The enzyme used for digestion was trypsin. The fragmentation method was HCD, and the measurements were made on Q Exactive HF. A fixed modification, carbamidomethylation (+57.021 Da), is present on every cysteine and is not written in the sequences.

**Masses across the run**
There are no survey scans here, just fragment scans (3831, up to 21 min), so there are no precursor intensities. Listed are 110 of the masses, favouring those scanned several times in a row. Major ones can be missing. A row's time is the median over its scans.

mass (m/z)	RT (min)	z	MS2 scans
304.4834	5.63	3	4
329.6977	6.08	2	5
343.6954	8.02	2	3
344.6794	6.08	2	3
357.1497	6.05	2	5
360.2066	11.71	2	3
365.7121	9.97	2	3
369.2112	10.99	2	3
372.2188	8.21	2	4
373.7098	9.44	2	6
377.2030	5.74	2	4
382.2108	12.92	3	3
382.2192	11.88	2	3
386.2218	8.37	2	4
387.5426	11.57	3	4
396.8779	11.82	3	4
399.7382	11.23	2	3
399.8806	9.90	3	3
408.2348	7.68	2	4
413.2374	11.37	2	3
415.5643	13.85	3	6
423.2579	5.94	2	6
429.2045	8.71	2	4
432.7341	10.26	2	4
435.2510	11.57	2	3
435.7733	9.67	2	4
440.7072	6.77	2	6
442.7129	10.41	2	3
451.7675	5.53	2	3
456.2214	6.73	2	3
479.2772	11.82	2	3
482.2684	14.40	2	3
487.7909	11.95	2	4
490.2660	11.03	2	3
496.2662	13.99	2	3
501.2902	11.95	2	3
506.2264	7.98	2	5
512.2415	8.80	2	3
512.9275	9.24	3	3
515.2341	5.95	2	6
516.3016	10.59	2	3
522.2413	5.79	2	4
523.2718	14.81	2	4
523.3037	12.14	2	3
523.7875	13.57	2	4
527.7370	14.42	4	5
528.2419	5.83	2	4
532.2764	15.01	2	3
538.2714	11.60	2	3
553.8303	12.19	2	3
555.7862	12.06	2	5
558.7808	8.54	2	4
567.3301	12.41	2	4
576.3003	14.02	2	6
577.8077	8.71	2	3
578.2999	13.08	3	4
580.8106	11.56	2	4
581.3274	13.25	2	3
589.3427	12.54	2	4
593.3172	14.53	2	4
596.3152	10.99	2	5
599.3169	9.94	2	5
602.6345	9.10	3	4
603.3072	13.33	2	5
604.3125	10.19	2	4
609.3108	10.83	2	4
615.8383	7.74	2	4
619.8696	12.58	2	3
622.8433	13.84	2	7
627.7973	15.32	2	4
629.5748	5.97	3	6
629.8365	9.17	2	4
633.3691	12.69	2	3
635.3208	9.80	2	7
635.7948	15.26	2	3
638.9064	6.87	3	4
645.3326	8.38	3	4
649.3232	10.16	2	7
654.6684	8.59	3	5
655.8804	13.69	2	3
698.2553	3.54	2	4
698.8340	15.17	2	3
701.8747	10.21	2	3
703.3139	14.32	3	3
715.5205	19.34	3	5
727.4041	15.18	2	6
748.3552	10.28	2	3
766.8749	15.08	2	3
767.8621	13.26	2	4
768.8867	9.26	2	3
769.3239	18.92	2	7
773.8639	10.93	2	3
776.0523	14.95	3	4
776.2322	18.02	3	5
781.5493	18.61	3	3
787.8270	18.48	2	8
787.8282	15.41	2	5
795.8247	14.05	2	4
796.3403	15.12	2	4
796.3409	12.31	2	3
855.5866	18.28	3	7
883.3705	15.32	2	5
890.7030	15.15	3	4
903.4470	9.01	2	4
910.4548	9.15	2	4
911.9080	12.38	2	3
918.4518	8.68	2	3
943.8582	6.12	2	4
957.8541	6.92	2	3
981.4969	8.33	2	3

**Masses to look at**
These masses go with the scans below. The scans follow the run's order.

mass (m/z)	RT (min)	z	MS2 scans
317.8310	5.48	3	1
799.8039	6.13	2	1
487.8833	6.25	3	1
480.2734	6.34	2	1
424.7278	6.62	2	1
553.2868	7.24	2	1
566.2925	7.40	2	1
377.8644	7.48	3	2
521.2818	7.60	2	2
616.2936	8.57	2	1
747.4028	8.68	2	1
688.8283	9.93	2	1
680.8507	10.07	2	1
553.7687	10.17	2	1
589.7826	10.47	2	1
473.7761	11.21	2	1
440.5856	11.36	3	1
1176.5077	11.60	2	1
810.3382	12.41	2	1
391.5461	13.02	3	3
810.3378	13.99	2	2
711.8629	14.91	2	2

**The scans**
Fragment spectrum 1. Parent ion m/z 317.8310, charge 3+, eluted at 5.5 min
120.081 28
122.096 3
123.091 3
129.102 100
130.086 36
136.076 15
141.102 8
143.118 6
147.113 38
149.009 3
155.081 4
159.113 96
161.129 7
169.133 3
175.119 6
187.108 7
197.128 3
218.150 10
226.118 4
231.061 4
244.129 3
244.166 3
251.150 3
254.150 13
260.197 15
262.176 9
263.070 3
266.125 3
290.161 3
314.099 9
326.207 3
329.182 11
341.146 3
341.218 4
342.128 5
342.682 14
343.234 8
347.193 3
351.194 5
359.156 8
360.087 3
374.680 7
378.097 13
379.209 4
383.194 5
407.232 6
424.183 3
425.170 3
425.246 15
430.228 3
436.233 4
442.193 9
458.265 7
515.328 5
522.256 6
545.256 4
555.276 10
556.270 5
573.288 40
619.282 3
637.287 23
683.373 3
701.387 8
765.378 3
Labelled peaks:
m/z 147.11: y1
m/z 260.20: y2
m/z 407.23: y3
m/z 522.26: y4
m/z 637.29: y5
m/z 765.38: y6
m/z 383.19: y6^2
m/z 187.11: b2
m/z 430.23: b4
m/z 545.26: b5
m/z 129.10: y1-18
m/z 130.09: y1-17
m/z 343.23: y3-64
m/z 573.29: y5-64
m/z 619.28: y5-18
m/z 701.39: y6-64
m/z 351.19: y6-64^2
m/z 374.68: y6-17^2
m/z 159.11: a2
m/z 359.16: int. KDD
m/z 378.10: int. DDM(ox)
Leading candidate: SVKDDM(ox)LK
Confidence: confident

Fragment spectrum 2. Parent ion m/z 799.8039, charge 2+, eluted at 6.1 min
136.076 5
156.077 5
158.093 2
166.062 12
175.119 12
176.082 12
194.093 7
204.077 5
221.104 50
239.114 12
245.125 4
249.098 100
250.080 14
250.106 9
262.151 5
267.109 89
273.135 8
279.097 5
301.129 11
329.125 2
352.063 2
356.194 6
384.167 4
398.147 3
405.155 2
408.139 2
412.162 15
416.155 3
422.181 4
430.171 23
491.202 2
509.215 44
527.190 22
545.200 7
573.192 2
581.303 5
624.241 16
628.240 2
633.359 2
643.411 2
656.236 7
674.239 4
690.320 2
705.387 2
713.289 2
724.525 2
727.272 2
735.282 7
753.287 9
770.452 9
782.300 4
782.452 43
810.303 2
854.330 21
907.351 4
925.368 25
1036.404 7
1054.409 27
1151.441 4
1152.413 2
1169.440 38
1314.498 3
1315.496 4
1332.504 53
Labelled peaks:
m/z 175.12: y1
m/z 262.15: y2
m/z 422.18: y3
m/z 509.22: y4
m/z 624.24: y5
m/z 753.29: y6
m/z 854.33: y7
m/z 925.37: y8
m/z 1054.41: y9
m/z 1169.44: y10
m/z 1332.50: y11
m/z 735.28: y12^2
m/z 267.11: b2
m/z 430.17: b3
m/z 545.20: b4
m/z 674.24: b5
m/z 158.09: y1-17
m/z 245.13: y2-17
m/z 405.16: y3-17
m/z 491.20: y4-18
m/z 907.35: y8-18
m/z 1036.40: y9-18
m/z 1152.41: y10-17
m/z 1314.50: y11-18
m/z 249.10: b2-18
m/z 412.16: b3-18
m/z 527.19: b4-18
m/z 656.24: b5-18
m/z 727.27: b6-18
m/z 239.11: a2
m/z 273.14: int. HY-28
m/z 279.10: int. YD
m/z 301.13: int. HY
m/z 408.14: int. YDE
m/z 416.16: int. HYD
m/z 136.08: immonium Y
m/z 1315.50: y11-18 isotope
Leading candidate: EHYDEATEDSCSR
Confidence: confident

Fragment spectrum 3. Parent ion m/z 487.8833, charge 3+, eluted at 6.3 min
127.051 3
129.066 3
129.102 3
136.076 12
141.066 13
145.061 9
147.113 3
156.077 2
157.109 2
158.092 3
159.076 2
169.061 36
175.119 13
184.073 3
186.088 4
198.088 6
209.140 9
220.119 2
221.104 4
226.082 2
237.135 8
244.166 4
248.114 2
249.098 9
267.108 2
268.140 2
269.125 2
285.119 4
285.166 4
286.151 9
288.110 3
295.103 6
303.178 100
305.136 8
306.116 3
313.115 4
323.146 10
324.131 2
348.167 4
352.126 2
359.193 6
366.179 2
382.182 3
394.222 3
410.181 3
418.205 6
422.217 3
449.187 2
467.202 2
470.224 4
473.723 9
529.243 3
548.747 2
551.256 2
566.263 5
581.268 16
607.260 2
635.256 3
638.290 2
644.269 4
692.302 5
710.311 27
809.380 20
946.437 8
Labelled peaks:
m/z 175.12: y1
m/z 303.18: y2
m/z 418.21: y3
m/z 581.27: y4
m/z 710.31: y5
m/z 809.38: y6
m/z 946.44: y7
m/z 473.72: y7^2
m/z 566.26: y9^2
m/z 638.29: y11^2
m/z 644.27: b12^2
m/z 157.11: y1-18
m/z 158.09: y1-17
m/z 285.17: y2-18
m/z 286.15: y2-17
m/z 692.30: y5-18
m/z 529.24: y8-17^2
m/z 169.06: b2-18
m/z 226.08: b3-18
m/z 313.12: b4-18
m/z 635.26: b7-18
m/z 159.08: a2
m/z 127.05: int. GS-18
m/z 145.06: int. GS
m/z 186.09: int. GQ
m/z 209.14: int. HV-28
m/z 237.14: int. HV
m/z 323.15: int. GQH
m/z 348.17: int. HVE-18
m/z 366.18: int. HVE
m/z 410.18: int. SGQH
m/z 422.22: int. GQHV
m/z 136.08: immonium Y
Leading candidate: EGGSGQHVEYDQR
Confidence: confident

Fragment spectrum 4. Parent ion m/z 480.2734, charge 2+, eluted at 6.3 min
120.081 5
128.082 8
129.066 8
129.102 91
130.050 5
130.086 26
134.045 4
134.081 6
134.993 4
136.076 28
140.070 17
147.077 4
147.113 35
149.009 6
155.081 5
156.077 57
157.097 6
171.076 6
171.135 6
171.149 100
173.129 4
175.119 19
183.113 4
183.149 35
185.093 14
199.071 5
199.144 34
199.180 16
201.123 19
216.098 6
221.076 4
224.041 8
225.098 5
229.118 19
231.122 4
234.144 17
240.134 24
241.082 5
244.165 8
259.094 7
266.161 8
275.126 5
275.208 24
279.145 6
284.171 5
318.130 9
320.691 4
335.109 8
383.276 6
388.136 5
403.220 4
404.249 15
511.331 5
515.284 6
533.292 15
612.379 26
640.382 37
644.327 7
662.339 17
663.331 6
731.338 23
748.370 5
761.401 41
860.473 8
Labelled peaks:
m/z 147.11: y1
m/z 275.21: y2
m/z 404.25: y3
m/z 533.29: y4
m/z 662.34: y5
m/z 761.40: y6
m/z 860.47: y7
m/z 199.14: b2
m/z 129.10: y1-18
m/z 130.09: y1-17
m/z 515.28: y4-18
m/z 644.33: y5-18
m/z 171.15: a2
m/z 388.14: int. EEE
Leading candidate: VVVEEEKK
Confidence: confident

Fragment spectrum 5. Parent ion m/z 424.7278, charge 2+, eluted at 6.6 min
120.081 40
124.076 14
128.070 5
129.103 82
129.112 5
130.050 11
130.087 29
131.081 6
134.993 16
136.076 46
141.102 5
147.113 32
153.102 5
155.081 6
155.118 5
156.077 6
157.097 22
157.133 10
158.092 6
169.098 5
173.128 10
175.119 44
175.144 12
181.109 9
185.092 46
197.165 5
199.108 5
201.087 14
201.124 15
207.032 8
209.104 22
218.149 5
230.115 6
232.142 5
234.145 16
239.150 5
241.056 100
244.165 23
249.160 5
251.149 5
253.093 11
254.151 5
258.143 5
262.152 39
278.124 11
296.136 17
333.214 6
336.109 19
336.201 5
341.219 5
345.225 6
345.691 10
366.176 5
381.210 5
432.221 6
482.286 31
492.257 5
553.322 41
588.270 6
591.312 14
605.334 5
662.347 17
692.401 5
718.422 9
Labelled peaks:
m/z 175.12: y1
m/z 232.14: y2
m/z 345.23: y3
m/z 482.29: y4
m/z 553.32: y5
m/z 345.69: y6^2
m/z 381.21: y7^2
m/z 296.14: b3
m/z 158.09: y1-17
m/z 278.12: b3-18
m/z 131.08: a2
Leading candidate: SAHAHLGR
Confidence: confident

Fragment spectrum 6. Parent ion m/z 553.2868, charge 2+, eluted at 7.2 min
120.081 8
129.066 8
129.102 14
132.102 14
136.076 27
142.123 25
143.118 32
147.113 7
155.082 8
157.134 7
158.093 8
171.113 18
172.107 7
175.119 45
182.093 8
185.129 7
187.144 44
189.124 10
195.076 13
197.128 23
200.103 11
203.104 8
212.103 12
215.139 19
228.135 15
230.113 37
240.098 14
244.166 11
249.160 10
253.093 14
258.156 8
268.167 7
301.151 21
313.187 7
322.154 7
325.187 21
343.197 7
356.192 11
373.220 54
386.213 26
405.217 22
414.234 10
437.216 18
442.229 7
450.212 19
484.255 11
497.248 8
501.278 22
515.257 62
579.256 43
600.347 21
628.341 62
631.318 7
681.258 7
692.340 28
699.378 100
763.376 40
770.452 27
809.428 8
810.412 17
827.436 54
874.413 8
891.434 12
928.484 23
Labelled peaks:
m/z 175.12: y1
m/z 322.15: y2
m/z 450.21: y3
m/z 579.26: y4
m/z 692.34: y5
m/z 763.38: y6
m/z 891.43: y7
m/z 215.14: b2
m/z 343.20: b3
m/z 414.23: b4
m/z 158.09: y1-17
m/z 258.16: y2-64
m/z 386.21: y3-64
m/z 515.26: y4-64
m/z 628.34: y5-64
m/z 699.38: y6-64
m/z 827.44: y7-64
m/z 874.41: y7-17
m/z 437.22: y7-18^2
m/z 928.48: y8-64
m/z 197.13: b2-18
m/z 325.19: b3-18
m/z 187.14: a2
m/z 301.15: int. TQA
m/z 313.19: int. QAI
m/z 442.23: int. QAIE
Leading candidate: ITQAIEQM(ox)R
Confidence: confident

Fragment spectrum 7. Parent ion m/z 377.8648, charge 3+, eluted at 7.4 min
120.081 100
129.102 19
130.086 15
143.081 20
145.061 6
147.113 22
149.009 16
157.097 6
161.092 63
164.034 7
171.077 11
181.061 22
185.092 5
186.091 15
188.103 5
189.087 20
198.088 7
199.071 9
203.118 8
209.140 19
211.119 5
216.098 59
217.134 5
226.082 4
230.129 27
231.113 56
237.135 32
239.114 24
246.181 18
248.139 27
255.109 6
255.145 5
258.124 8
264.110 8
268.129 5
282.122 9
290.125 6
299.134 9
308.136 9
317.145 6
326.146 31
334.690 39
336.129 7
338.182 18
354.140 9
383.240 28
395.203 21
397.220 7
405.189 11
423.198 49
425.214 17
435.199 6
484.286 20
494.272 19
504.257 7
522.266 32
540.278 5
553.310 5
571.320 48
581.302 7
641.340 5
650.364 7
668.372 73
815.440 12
Labelled peaks:
m/z 147.11: y1
m/z 246.18: y2
m/z 383.24: y3
m/z 484.29: y4
m/z 571.32: y5
m/z 668.37: y6
m/z 334.69: y6^2
m/z 815.44: y7
m/z 189.09: b2
m/z 317.15: b3
m/z 129.10: y1-18
m/z 130.09: y1-17
m/z 553.31: y5-18
m/z 650.36: y6-18
m/z 171.08: b2-18
m/z 299.13: b3-18
m/z 161.09: a2
m/z 157.10: int. PS-28
m/z 185.09: int. PS
m/z 188.10: int. SQ-28
m/z 198.09: int. SQ-18
m/z 209.14: int. HV-28
m/z 211.12: int. TH-28
m/z 216.10: int. SQ
m/z 237.14: int. HV
m/z 239.11: int. TH
m/z 308.14: int. STH-18
m/z 326.15: int. STH
m/z 338.18: int. THV
m/z 423.20: int. PSTH
m/z 425.21: int. STHV
m/z 522.27: int. PSTHV
m/z 120.08: immonium F
Leading candidate: TSQFPSTHVK
Confidence: confident

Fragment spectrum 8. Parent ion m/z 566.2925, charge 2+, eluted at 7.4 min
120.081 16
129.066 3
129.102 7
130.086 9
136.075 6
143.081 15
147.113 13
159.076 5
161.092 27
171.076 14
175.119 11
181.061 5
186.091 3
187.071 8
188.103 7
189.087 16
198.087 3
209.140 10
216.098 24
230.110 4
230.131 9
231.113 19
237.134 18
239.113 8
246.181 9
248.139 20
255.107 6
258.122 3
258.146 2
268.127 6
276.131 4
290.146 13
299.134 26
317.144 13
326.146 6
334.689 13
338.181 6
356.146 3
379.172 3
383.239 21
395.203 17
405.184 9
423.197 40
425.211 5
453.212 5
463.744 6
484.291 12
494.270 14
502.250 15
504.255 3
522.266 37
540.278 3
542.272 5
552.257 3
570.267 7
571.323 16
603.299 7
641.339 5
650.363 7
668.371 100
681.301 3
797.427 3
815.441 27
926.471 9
Same neutral mass as scan 7, in a different charge state and at about the same time. The peaks in common include scan 7's y1, y2, y3, y4, y5, y6, y6^2 and y7.
Labelled peaks:
m/z 147.11: y1
m/z 246.18: y2
m/z 383.24: y3
m/z 484.29: y4
m/z 571.32: y5
m/z 668.37: y6
m/z 334.69: y6^2
m/z 815.44: y7
m/z 189.09: b2
m/z 317.14: b3
m/z 129.10: y1-18
m/z 130.09: y1-17
m/z 650.36: y6-18
m/z 797.43: y7-18
m/z 926.47: y8-17
m/z 463.74: y8-17^2
m/z 171.08: b2-18
m/z 299.13: b3-18
m/z 161.09: a2
m/z 188.10: int. SQ-28
m/z 198.09: int. SQ-18
m/z 209.14: int. HV-28
m/z 216.10: int. SQ
m/z 237.13: int. HV
m/z 239.11: int. TH
m/z 248.14: int. QF-28
m/z 276.13: int. QF
m/z 326.15: int. STH
m/z 338.18: int. THV
m/z 423.20: int. PSTH
m/z 425.21: int. STHV
m/z 522.27: int. PSTHV
m/z 120.08: immonium F
Leading candidate: TSQFPSTHVK
Confidence: confident

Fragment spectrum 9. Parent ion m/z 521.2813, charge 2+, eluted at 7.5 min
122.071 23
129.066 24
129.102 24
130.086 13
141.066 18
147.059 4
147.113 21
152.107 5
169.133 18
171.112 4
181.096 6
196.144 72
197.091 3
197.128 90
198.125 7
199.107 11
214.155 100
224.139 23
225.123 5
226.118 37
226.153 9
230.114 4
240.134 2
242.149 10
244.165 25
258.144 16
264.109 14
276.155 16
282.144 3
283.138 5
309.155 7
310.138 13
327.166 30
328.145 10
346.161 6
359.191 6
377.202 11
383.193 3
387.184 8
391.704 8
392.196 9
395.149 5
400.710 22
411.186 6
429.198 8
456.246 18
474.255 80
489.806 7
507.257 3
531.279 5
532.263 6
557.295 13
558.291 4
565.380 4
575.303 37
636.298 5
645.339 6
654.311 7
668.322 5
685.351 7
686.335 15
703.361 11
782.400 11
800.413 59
Labelled peaks:
m/z 147.11: y1
m/z 276.16: y2
m/z 377.20: y3
m/z 474.26: y4
m/z 575.30: y5
m/z 703.36: y6
m/z 800.41: y7
m/z 400.71: y7^2
m/z 242.15: b2
m/z 129.10: y1-18
m/z 130.09: y1-17
m/z 258.14: y2-18
m/z 359.19: y3-18
m/z 456.25: y4-18
m/z 557.30: y5-18
m/z 685.35: y6-18
m/z 686.34: y6-17
m/z 782.40: y7-18
m/z 391.70: y7-18^2
m/z 392.20: y7-17^2
m/z 224.14: b2-18
m/z 225.12: b2-17
m/z 214.16: a2
m/z 171.11: int. TP-28
m/z 181.10: int. TP-18
m/z 198.13: int. PQ-28
m/z 199.11: int. TP
m/z 226.12: int. PQ
m/z 230.11: int. QT
m/z 309.16: int. PQT-18
m/z 327.17: int. PQT
m/z 429.20: int. TPTE
m/z 654.31: int. PQTPTE
Leading candidate: QLPQTPTEK
Confidence: confident

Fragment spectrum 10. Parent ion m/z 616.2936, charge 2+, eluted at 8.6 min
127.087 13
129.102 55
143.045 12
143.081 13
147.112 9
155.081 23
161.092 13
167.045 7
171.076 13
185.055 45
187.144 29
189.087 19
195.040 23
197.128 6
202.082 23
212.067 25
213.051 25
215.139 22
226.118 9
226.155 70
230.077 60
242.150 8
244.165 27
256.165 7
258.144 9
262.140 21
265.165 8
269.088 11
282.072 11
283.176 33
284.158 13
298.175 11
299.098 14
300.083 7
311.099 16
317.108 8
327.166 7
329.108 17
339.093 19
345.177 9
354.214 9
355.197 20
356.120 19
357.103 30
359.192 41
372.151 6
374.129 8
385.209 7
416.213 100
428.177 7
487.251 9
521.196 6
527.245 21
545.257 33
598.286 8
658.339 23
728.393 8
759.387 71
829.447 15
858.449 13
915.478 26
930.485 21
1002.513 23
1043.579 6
Labelled peaks:
m/z 262.14: y2
m/z 359.19: y3
m/z 416.21: y4
m/z 545.26: y5
m/z 658.34: y6
m/z 759.39: y7
m/z 858.45: y8
m/z 915.48: y9
m/z 1002.51: y10
m/z 230.08: b2
m/z 317.11: b3
m/z 374.13: b4
m/z 527.25: y5-18
m/z 212.07: b2-18
m/z 213.05: b2-17
m/z 299.10: b3-18
m/z 300.08: b3-17
m/z 356.12: b4-18
m/z 357.10: b4-17
m/z 202.08: a2
m/z 127.09: int. GP-28
m/z 155.08: int. GP
m/z 187.14: int. TL-28
m/z 197.13: int. TL-18
m/z 215.14: int. TL
m/z 226.16: int. PK
m/z 258.14: int. GVT
m/z 283.18: int. GPK
m/z 345.18: int. SGVT
Leading candidate: DNSGVTLEGPKD
Confidence: confident

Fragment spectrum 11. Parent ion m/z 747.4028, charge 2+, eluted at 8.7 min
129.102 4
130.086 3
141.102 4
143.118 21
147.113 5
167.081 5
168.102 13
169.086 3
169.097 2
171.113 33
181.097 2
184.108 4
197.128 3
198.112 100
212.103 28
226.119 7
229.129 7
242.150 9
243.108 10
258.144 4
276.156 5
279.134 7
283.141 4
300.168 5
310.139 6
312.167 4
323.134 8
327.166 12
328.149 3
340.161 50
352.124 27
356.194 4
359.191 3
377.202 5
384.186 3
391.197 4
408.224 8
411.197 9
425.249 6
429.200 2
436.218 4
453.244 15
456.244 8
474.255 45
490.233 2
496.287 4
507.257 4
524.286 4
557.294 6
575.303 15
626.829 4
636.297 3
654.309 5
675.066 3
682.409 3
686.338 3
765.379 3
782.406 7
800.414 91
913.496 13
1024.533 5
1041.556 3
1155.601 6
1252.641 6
Against scan 9, the neutral mass is about 452.24 Da heavier. The peaks in common include that scan's y1, y2, y3, y4, y5 and y7. Shifted by that mass, divided by the ion's charge: scan 9's y6 to 1155.60 (y10 here), y7^2 to 626.83 (y11^2 here).
Labelled peaks:
m/z 147.11: y1
m/z 276.16: y2
m/z 377.20: y3
m/z 474.26: y4
m/z 575.30: y5
m/z 800.41: y7
m/z 913.50: y8
m/z 1041.56: y9
m/z 1155.60: y10
m/z 1252.64: y11
m/z 626.83: y11^2
m/z 171.11: b2
m/z 242.15: b3
m/z 453.24: b5
m/z 129.10: y1-18
m/z 130.09: y1-17
m/z 258.14: y2-18
m/z 359.19: y3-18
m/z 456.24: y4-18
m/z 557.29: y5-18
m/z 686.34: y6-17
m/z 782.41: y7-18
m/z 1024.53: y9-17
m/z 436.22: b5-17
m/z 143.12: a2
m/z 425.25: a5
m/z 141.10: int. AP-28
m/z 169.10: int. AP
m/z 184.11: int. PN-28
m/z 212.10: int. PN
m/z 226.12: int. PQ
m/z 243.11: int. NQ
m/z 283.14: int. APN
m/z 310.14: int. PTE-18
m/z 327.17: int. PQT
m/z 328.15: int. PTE
m/z 340.16: int. PNQ
m/z 356.19: int. NQL
m/z 411.20: int. APNQ
m/z 429.20: int. TPTE
m/z 654.31: int. PQTPTE
Leading candidate: AVAPNQLPQTPTEK
Confidence: confident

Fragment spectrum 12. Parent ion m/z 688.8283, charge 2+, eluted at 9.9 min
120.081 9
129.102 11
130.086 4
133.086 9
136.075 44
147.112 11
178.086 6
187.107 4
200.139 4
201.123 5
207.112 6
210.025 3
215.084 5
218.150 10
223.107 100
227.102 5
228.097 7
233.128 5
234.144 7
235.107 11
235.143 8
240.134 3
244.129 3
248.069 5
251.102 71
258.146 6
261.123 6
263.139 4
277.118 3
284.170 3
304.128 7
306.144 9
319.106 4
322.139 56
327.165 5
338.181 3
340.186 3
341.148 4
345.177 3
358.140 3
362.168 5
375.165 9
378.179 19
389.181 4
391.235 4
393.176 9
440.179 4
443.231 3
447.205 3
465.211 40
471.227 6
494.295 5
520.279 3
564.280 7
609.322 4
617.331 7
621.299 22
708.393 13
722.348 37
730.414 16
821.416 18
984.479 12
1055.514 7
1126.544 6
Labelled peaks:
m/z 147.11: y1
m/z 218.15: y2
m/z 378.18: y3
m/z 465.21: y4
m/z 564.28: y5
m/z 621.30: y6
m/z 722.35: y7
m/z 821.42: y8
m/z 984.48: y9
m/z 1055.51: y10
m/z 1126.54: y11
m/z 251.10: b2
m/z 322.14: b3
m/z 393.18: b4
m/z 129.10: y1-18
m/z 130.09: y1-17
m/z 200.14: y2-18
m/z 201.12: y2-17
m/z 447.21: y4-18
m/z 304.13: b3-18
m/z 375.17: b4-18
m/z 223.11: a2
m/z 187.11: int. VS
m/z 207.11: int. YA-28
m/z 235.11: int. YA
m/z 235.14: int. YV-28
m/z 240.13: int. VTG-18
m/z 244.13: int. GVS
m/z 248.07: int. SC
m/z 258.15: int. VTG
m/z 263.14: int. YV
m/z 306.14: int. YAA
m/z 319.11: int. SCA
m/z 345.18: int. TGVS
m/z 136.08: immonium Y
Leading candidate: SYAAYVTGVSCAK
Confidence: confident

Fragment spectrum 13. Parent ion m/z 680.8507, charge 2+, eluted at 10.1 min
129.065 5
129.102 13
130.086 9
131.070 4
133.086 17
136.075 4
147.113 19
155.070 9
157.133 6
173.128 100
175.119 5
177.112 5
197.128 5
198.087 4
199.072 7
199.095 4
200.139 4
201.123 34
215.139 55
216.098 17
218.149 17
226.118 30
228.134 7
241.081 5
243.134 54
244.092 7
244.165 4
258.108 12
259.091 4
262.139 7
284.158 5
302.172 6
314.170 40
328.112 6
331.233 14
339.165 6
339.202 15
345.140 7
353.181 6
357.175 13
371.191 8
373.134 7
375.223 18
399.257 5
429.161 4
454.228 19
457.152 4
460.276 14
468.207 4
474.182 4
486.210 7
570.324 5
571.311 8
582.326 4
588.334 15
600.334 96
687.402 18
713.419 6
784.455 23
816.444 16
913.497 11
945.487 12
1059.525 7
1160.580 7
Labelled peaks:
m/z 147.11: y1
m/z 218.15: y2
m/z 331.23: y3
m/z 460.28: y4
m/z 588.33: y5
m/z 687.40: y6
m/z 816.44: y7
m/z 945.49: y8
m/z 1059.53: y9
m/z 1160.58: y10
m/z 201.12: b2
m/z 302.17: b3
m/z 129.10: y1-18
m/z 130.09: y1-17
m/z 200.14: y2-18
m/z 570.32: y5-18
m/z 571.31: y5-17
m/z 284.16: b3-18
m/z 173.13: a2
m/z 314.17: int. ELA
m/z 339.17: int. EVQ-18
m/z 345.14: int. TNE
m/z 353.18: int. QEL-18
m/z 357.18: int. EVQ
m/z 371.19: int. QEL
m/z 373.13: int. NEE
m/z 474.18: int. TNEE
Leading candidate: SLTNEEVQELAK
Confidence: confident

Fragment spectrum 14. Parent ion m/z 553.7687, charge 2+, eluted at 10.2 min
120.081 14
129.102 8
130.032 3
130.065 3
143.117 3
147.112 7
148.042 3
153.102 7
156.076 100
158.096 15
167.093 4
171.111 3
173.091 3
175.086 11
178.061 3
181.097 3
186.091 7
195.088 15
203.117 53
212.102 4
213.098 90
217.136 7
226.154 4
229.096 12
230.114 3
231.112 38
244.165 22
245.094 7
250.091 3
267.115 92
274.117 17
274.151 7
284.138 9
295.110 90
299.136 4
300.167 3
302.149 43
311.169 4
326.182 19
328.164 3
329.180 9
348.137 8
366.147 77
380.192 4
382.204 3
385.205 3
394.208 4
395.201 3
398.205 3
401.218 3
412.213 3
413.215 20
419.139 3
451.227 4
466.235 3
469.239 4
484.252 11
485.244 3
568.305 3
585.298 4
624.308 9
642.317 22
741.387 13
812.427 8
Labelled peaks:
m/z 156.08: y1
m/z 213.10: y2
m/z 326.18: y3
m/z 413.22: y4
m/z 484.25: y5
m/z 585.30: y6
m/z 642.32: y7
m/z 741.39: y8
m/z 812.43: y9
m/z 295.11: b2
m/z 366.15: b3
m/z 195.09: y2-18
m/z 395.20: y4-18
m/z 466.24: y5-18
m/z 624.31: y7-18
m/z 231.11: b2-64
m/z 302.15: b3-64
m/z 348.14: b3-18
m/z 401.22: b4-64
m/z 267.12: a2
m/z 143.12: int. AV-28
m/z 171.11: int. AV
m/z 173.09: int. TA
m/z 212.10: int. GTA-18
m/z 230.11: int. GTA
m/z 329.18: int. AVGT
m/z 120.08: immonium F
Leading candidate: M(ox)FAVGTASLGH
Confidence: confident

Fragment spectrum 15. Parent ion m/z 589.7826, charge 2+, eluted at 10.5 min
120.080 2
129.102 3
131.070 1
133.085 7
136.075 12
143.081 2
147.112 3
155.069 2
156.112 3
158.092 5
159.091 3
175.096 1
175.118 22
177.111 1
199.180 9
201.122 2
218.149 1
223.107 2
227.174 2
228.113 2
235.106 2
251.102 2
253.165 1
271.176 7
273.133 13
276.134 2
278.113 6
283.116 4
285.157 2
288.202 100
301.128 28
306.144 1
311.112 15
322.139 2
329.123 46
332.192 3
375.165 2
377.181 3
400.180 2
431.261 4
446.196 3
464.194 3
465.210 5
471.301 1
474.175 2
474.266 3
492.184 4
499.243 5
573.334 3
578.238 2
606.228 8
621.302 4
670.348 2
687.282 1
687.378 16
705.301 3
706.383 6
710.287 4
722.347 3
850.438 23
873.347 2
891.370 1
Labelled peaks:
m/z 175.12: y1
m/z 288.20: y2
m/z 474.27: y4
m/z 573.33: y5
m/z 687.38: y6
m/z 850.44: y7
m/z 329.12: b2
m/z 492.18: b3
m/z 606.23: b4
m/z 705.30: b5
m/z 158.09: y1-17
m/z 271.18: y2-17
m/z 670.35: y6-17
m/z 311.11: b2-18
m/z 474.18: b3-18
m/z 687.28: b5-18
m/z 873.35: b7-18
m/z 301.13: a2
m/z 464.19: a3
m/z 578.24: a4
m/z 278.11: int. YN
m/z 285.16: int. NVA
m/z 377.18: int. YNV
m/z 400.18: int. NVAD
m/z 136.08: immonium Y
Leading candidate: (fo)-YHYNVADIR
Confidence: tentative
Close rivals: (fo)-YHYNVADLR [tentative]

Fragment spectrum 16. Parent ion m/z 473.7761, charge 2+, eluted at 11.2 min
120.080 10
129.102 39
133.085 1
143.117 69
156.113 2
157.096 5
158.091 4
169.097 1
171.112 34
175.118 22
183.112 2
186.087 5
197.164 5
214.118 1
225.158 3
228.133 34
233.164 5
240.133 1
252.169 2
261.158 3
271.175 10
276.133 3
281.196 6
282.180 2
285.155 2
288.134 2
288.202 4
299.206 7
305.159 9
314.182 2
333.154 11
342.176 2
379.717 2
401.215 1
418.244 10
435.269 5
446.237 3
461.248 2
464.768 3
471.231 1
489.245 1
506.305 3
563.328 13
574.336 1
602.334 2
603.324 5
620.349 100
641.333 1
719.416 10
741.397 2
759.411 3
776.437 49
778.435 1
Labelled peaks:
m/z 175.12: y1
m/z 288.20: y2
m/z 435.27: y3
m/z 506.31: y4
m/z 563.33: y5
m/z 620.35: y6
m/z 719.42: y7
m/z 776.44: y8
m/z 171.11: b2
m/z 228.13: b3
m/z 158.09: y1-17
m/z 271.18: y2-17
m/z 418.24: y3-17
m/z 603.32: y6-17
m/z 759.41: y8-17
m/z 641.33: b8-18
m/z 143.12: a2
m/z 464.77: precursor-18^2
m/z 129.10: int. GV-28
m/z 157.10: int. GV
m/z 186.09: int. GGA
m/z 214.12: int. GVG
m/z 233.16: int. FI-28
m/z 261.16: int. FI
m/z 276.13: int. GAF
m/z 285.16: int. VGGA
m/z 333.15: int. GGAF
m/z 120.08: immonium F
Leading candidate: GLGVGGAFIR
Confidence: confident

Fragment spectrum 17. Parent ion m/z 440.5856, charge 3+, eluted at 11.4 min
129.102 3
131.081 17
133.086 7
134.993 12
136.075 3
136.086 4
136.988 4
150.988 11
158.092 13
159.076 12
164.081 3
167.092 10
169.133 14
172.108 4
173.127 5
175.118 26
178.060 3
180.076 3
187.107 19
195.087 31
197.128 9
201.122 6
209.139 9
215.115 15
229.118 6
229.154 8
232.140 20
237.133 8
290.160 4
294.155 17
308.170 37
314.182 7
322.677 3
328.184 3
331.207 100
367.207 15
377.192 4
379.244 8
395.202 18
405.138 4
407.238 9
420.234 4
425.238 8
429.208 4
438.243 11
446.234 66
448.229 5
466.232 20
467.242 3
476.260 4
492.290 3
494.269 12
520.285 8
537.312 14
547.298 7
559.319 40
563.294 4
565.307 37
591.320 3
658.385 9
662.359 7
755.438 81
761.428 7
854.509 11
Labelled peaks:
m/z 175.12: y1
m/z 232.14: y2
m/z 331.21: y3
m/z 446.23: y4
m/z 559.32: y5
m/z 658.39: y6
m/z 755.44: y7
m/z 854.51: y8
m/z 159.08: b2
m/z 565.31: b6
m/z 662.36: b7
m/z 761.43: b8
m/z 158.09: y1-17
m/z 215.12: y2-17
m/z 314.18: y3-17
m/z 429.21: y4-17
m/z 448.23: b5-18
m/z 547.30: b6-18
m/z 322.68: b7-18^2
m/z 131.08: a2
m/z 537.31: a6
m/z 167.09: int. GH-28
m/z 169.13: int. VP-28
m/z 173.13: int. SL-28
m/z 195.09: int. GH
m/z 197.13: int. VP
m/z 201.12: int. SL
m/z 209.14: int. HV-28
m/z 229.12: int. LD
m/z 237.13: int. HV
m/z 294.16: int. GHV
m/z 308.17: int. LGH
m/z 328.18: int. VLD
m/z 395.20: int. SLGH
m/z 407.24: int. LGHV
m/z 425.24: int. PVLD
Leading candidate: ASLGHVPVLDVGR
Confidence: confident

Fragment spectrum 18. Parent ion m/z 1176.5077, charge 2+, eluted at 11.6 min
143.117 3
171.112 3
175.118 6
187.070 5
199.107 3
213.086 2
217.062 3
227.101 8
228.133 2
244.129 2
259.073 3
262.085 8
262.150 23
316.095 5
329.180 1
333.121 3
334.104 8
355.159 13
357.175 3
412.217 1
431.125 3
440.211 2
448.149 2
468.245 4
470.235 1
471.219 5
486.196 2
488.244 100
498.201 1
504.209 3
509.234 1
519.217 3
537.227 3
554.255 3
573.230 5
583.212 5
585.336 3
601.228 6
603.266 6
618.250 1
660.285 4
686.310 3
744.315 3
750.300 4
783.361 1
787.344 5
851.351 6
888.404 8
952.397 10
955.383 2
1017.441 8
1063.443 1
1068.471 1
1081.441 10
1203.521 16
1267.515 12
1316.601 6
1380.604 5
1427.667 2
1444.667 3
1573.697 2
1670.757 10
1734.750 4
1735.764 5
Labelled peaks:
m/z 175.12: y1
m/z 262.15: y2
m/z 488.24: y4
m/z 603.27: y5
m/z 750.30: y6
m/z 851.35: y7
m/z 952.40: y8
m/z 1081.44: y9
m/z 1267.52: y10
m/z 1380.60: y11
m/z 1734.75: y14
m/z 171.11: b2
m/z 228.13: b3
m/z 357.18: b4
m/z 504.21: b5
m/z 618.25: b6
m/z 470.24: y4-18
m/z 471.22: y4-17
m/z 686.31: y6-64
m/z 888.40: y8-64
m/z 1017.44: y9-64
m/z 1203.52: y10-64
m/z 1316.60: y11-64
m/z 1444.67: y12-64
m/z 1573.70: y13-64
m/z 1670.76: y14-64
m/z 440.21: b5-64
m/z 486.20: b5-18
m/z 554.26: b6-64
m/z 601.23: b6-17
m/z 955.38: b9-17
m/z 143.12: a2
m/z 329.18: a4
m/z 187.07: int. GE
m/z 199.11: int. PE-28
m/z 213.09: int. DP
m/z 227.10: int. PE
m/z 262.09: int. M(ox)N
m/z 316.10: int. GEM(ox)-18
m/z 334.10: int. GEM(ox)
m/z 355.16: int. PEQ
m/z 448.15: int. GEM(ox)N
m/z 468.25: int. PEQL
m/z 783.36: int. PEQLWE
m/z 1735.76: y14 isotope
Leading candidate: GLGEM(ox)NPEQLWETTM(ox)DPESR
Confidence: confident

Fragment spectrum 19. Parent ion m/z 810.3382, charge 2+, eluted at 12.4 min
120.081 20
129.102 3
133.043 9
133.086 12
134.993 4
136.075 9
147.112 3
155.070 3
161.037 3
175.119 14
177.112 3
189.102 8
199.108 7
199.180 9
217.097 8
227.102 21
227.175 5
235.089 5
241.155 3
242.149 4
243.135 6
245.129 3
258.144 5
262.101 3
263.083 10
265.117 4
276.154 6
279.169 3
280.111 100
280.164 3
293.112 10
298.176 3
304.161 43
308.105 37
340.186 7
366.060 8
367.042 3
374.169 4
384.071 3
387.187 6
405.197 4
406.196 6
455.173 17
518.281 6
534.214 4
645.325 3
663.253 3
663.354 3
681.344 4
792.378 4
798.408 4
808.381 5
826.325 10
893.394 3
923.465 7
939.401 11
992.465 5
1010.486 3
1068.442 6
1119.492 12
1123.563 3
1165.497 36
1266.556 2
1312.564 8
Labelled peaks:
m/z 175.12: y1
m/z 304.16: y2
m/z 534.21: y4
m/z 663.25: y5
m/z 826.33: y6
m/z 939.40: y7
m/z 1068.44: y8
m/z 1165.50: y9
m/z 1312.56: y10
m/z 308.11: b2
m/z 455.17: b3
m/z 133.04: a1
m/z 280.11: a2
m/z 199.11: int. PE-28
m/z 227.10: int. PE
m/z 243.14: int. EI
m/z 245.13: int. FP
m/z 265.12: int. YE-28
m/z 293.11: int. YE
m/z 340.19: int. PEI
m/z 374.17: int. FPE
m/z 406.20: int. EIY
m/z 120.08: immonium F
m/z 136.08: immonium Y
Leading candidate: CFFPEIYES(fo)DER
Confidence: fairly confident

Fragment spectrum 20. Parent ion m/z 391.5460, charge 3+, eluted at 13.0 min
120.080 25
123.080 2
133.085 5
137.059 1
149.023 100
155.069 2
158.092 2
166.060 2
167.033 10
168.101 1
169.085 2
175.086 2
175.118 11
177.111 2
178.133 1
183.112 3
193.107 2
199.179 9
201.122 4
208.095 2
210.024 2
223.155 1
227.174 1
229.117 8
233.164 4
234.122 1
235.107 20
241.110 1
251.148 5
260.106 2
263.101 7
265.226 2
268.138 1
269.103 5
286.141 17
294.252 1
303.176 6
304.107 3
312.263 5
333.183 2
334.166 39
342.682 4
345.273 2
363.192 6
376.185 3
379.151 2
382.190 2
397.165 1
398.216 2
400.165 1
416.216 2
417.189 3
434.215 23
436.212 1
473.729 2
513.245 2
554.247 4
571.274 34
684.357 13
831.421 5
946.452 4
Labelled peaks:
m/z 175.12: y1
m/z 303.18: y2
m/z 434.22: y3
m/z 571.27: y4
m/z 286.14: y4^2
m/z 684.36: y5
m/z 342.68: y5^2
m/z 831.42: y6
m/z 416.22: y6^2
m/z 946.45: y7
m/z 473.73: y7^2
m/z 227.17: b2
m/z 158.09: y1-17
m/z 417.19: y3-17
m/z 554.25: y4-17
m/z 334.17: y5-17^2
m/z 199.18: a2
m/z 201.12: int. LD-28
m/z 223.16: int. LH-28
m/z 229.12: int. LD
m/z 235.11: int. DF-28
m/z 241.11: int. HM-28
m/z 251.15: int. LH
m/z 260.11: int. MQ
m/z 263.10: int. DF
m/z 269.10: int. HM
m/z 376.19: int. LDF
m/z 382.19: int. LHM
m/z 397.17: int. HMQ
m/z 398.22: int. FLH
m/z 513.25: int. DFLH
m/z 120.08: immonium F
Leading candidate: ILDFLHMQR
Confidence: confident

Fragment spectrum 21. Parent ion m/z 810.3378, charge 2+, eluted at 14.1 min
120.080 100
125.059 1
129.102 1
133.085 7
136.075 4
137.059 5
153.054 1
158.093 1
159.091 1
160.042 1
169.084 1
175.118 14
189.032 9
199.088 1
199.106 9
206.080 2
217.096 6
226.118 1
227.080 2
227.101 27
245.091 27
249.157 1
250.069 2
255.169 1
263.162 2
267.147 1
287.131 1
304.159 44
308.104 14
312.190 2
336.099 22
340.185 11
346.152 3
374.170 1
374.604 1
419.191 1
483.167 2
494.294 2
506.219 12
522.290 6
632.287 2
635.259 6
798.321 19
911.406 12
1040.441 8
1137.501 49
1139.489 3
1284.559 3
Labelled peaks:
m/z 175.12: y1
m/z 304.16: y2
m/z 419.19: y3
m/z 506.22: y4
m/z 635.26: y5
m/z 798.32: y6
m/z 911.41: y7
m/z 1040.44: y8
m/z 1137.50: y9
m/z 1284.56: y10
m/z 189.03: b1
m/z 336.10: b2
m/z 483.17: b3
m/z 158.09: y1-17
m/z 287.13: y2-17
m/z 308.10: a2
m/z 199.11: int. PE-28
m/z 227.10: int. PE
m/z 340.19: int. PEI
m/z 374.17: int. FPE
m/z 632.29: int. PEIYE
m/z 120.08: immonium F
m/z 136.08: immonium Y
Leading candidate: (fo)-CFFPEIYESDER
Confidence: fairly confident

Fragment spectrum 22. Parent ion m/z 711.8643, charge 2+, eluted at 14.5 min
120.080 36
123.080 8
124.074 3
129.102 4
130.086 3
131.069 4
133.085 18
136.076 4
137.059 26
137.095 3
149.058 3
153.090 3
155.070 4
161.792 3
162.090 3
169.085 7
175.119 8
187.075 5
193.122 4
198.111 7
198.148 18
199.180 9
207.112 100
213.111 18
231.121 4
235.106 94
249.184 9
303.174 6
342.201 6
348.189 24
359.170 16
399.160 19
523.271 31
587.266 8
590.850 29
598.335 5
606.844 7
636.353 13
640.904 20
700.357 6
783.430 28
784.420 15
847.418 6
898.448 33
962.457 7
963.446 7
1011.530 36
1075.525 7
Labelled peaks:
m/z 175.12: y1
m/z 303.17: y2
m/z 587.27: y4
m/z 700.36: y5
m/z 847.42: y6
m/z 962.46: y7
m/z 1075.53: y8
m/z 235.11: b2
m/z 348.19: b3
m/z 523.27: y4-64
m/z 636.35: y5-64
m/z 898.45: y7-64
m/z 1011.53: y8-64
m/z 207.11: a2
m/z 342.20: int. ILD
m/z 120.08: immonium F
Leading candidate: SFILDFLHM(ox)QR
Confidence: confident

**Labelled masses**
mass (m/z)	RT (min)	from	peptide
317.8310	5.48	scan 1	SVKDDM(ox)LK
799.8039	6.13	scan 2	EHYDEATEDSCSR
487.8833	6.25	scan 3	EGGSGQHVEYDQR
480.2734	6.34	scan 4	VVVEEEKK
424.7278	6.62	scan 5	SAHAHLGR
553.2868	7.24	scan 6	ITQAIEQM(ox)R
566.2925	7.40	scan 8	TSQFPSTHVK
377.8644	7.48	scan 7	TSQFPSTHVK
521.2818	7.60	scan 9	QLPQTPTEK
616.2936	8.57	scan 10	DNSGVTLEGPKD
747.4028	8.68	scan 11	AVAPNQLPQTPTEK
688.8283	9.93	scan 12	SYAAYVTGVSCAK
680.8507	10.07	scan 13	SLTNEEVQELAK
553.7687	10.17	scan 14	M(ox)FAVGTASLGH
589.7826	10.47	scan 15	(fo)-YHYNVADIR (I or L uncertain)
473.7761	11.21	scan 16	GLGVGGAFIR
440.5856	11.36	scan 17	ASLGHVPVLDVGR
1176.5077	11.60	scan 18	GLGEM(ox)NPEQLWETTM(ox)DPESR
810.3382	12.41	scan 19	CFFPEIYES(fo)DER
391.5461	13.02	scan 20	ILDFLHMQR
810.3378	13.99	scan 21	(fo)-CFFPEIYESDER
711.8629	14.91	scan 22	SFILDFLHM(ox)QR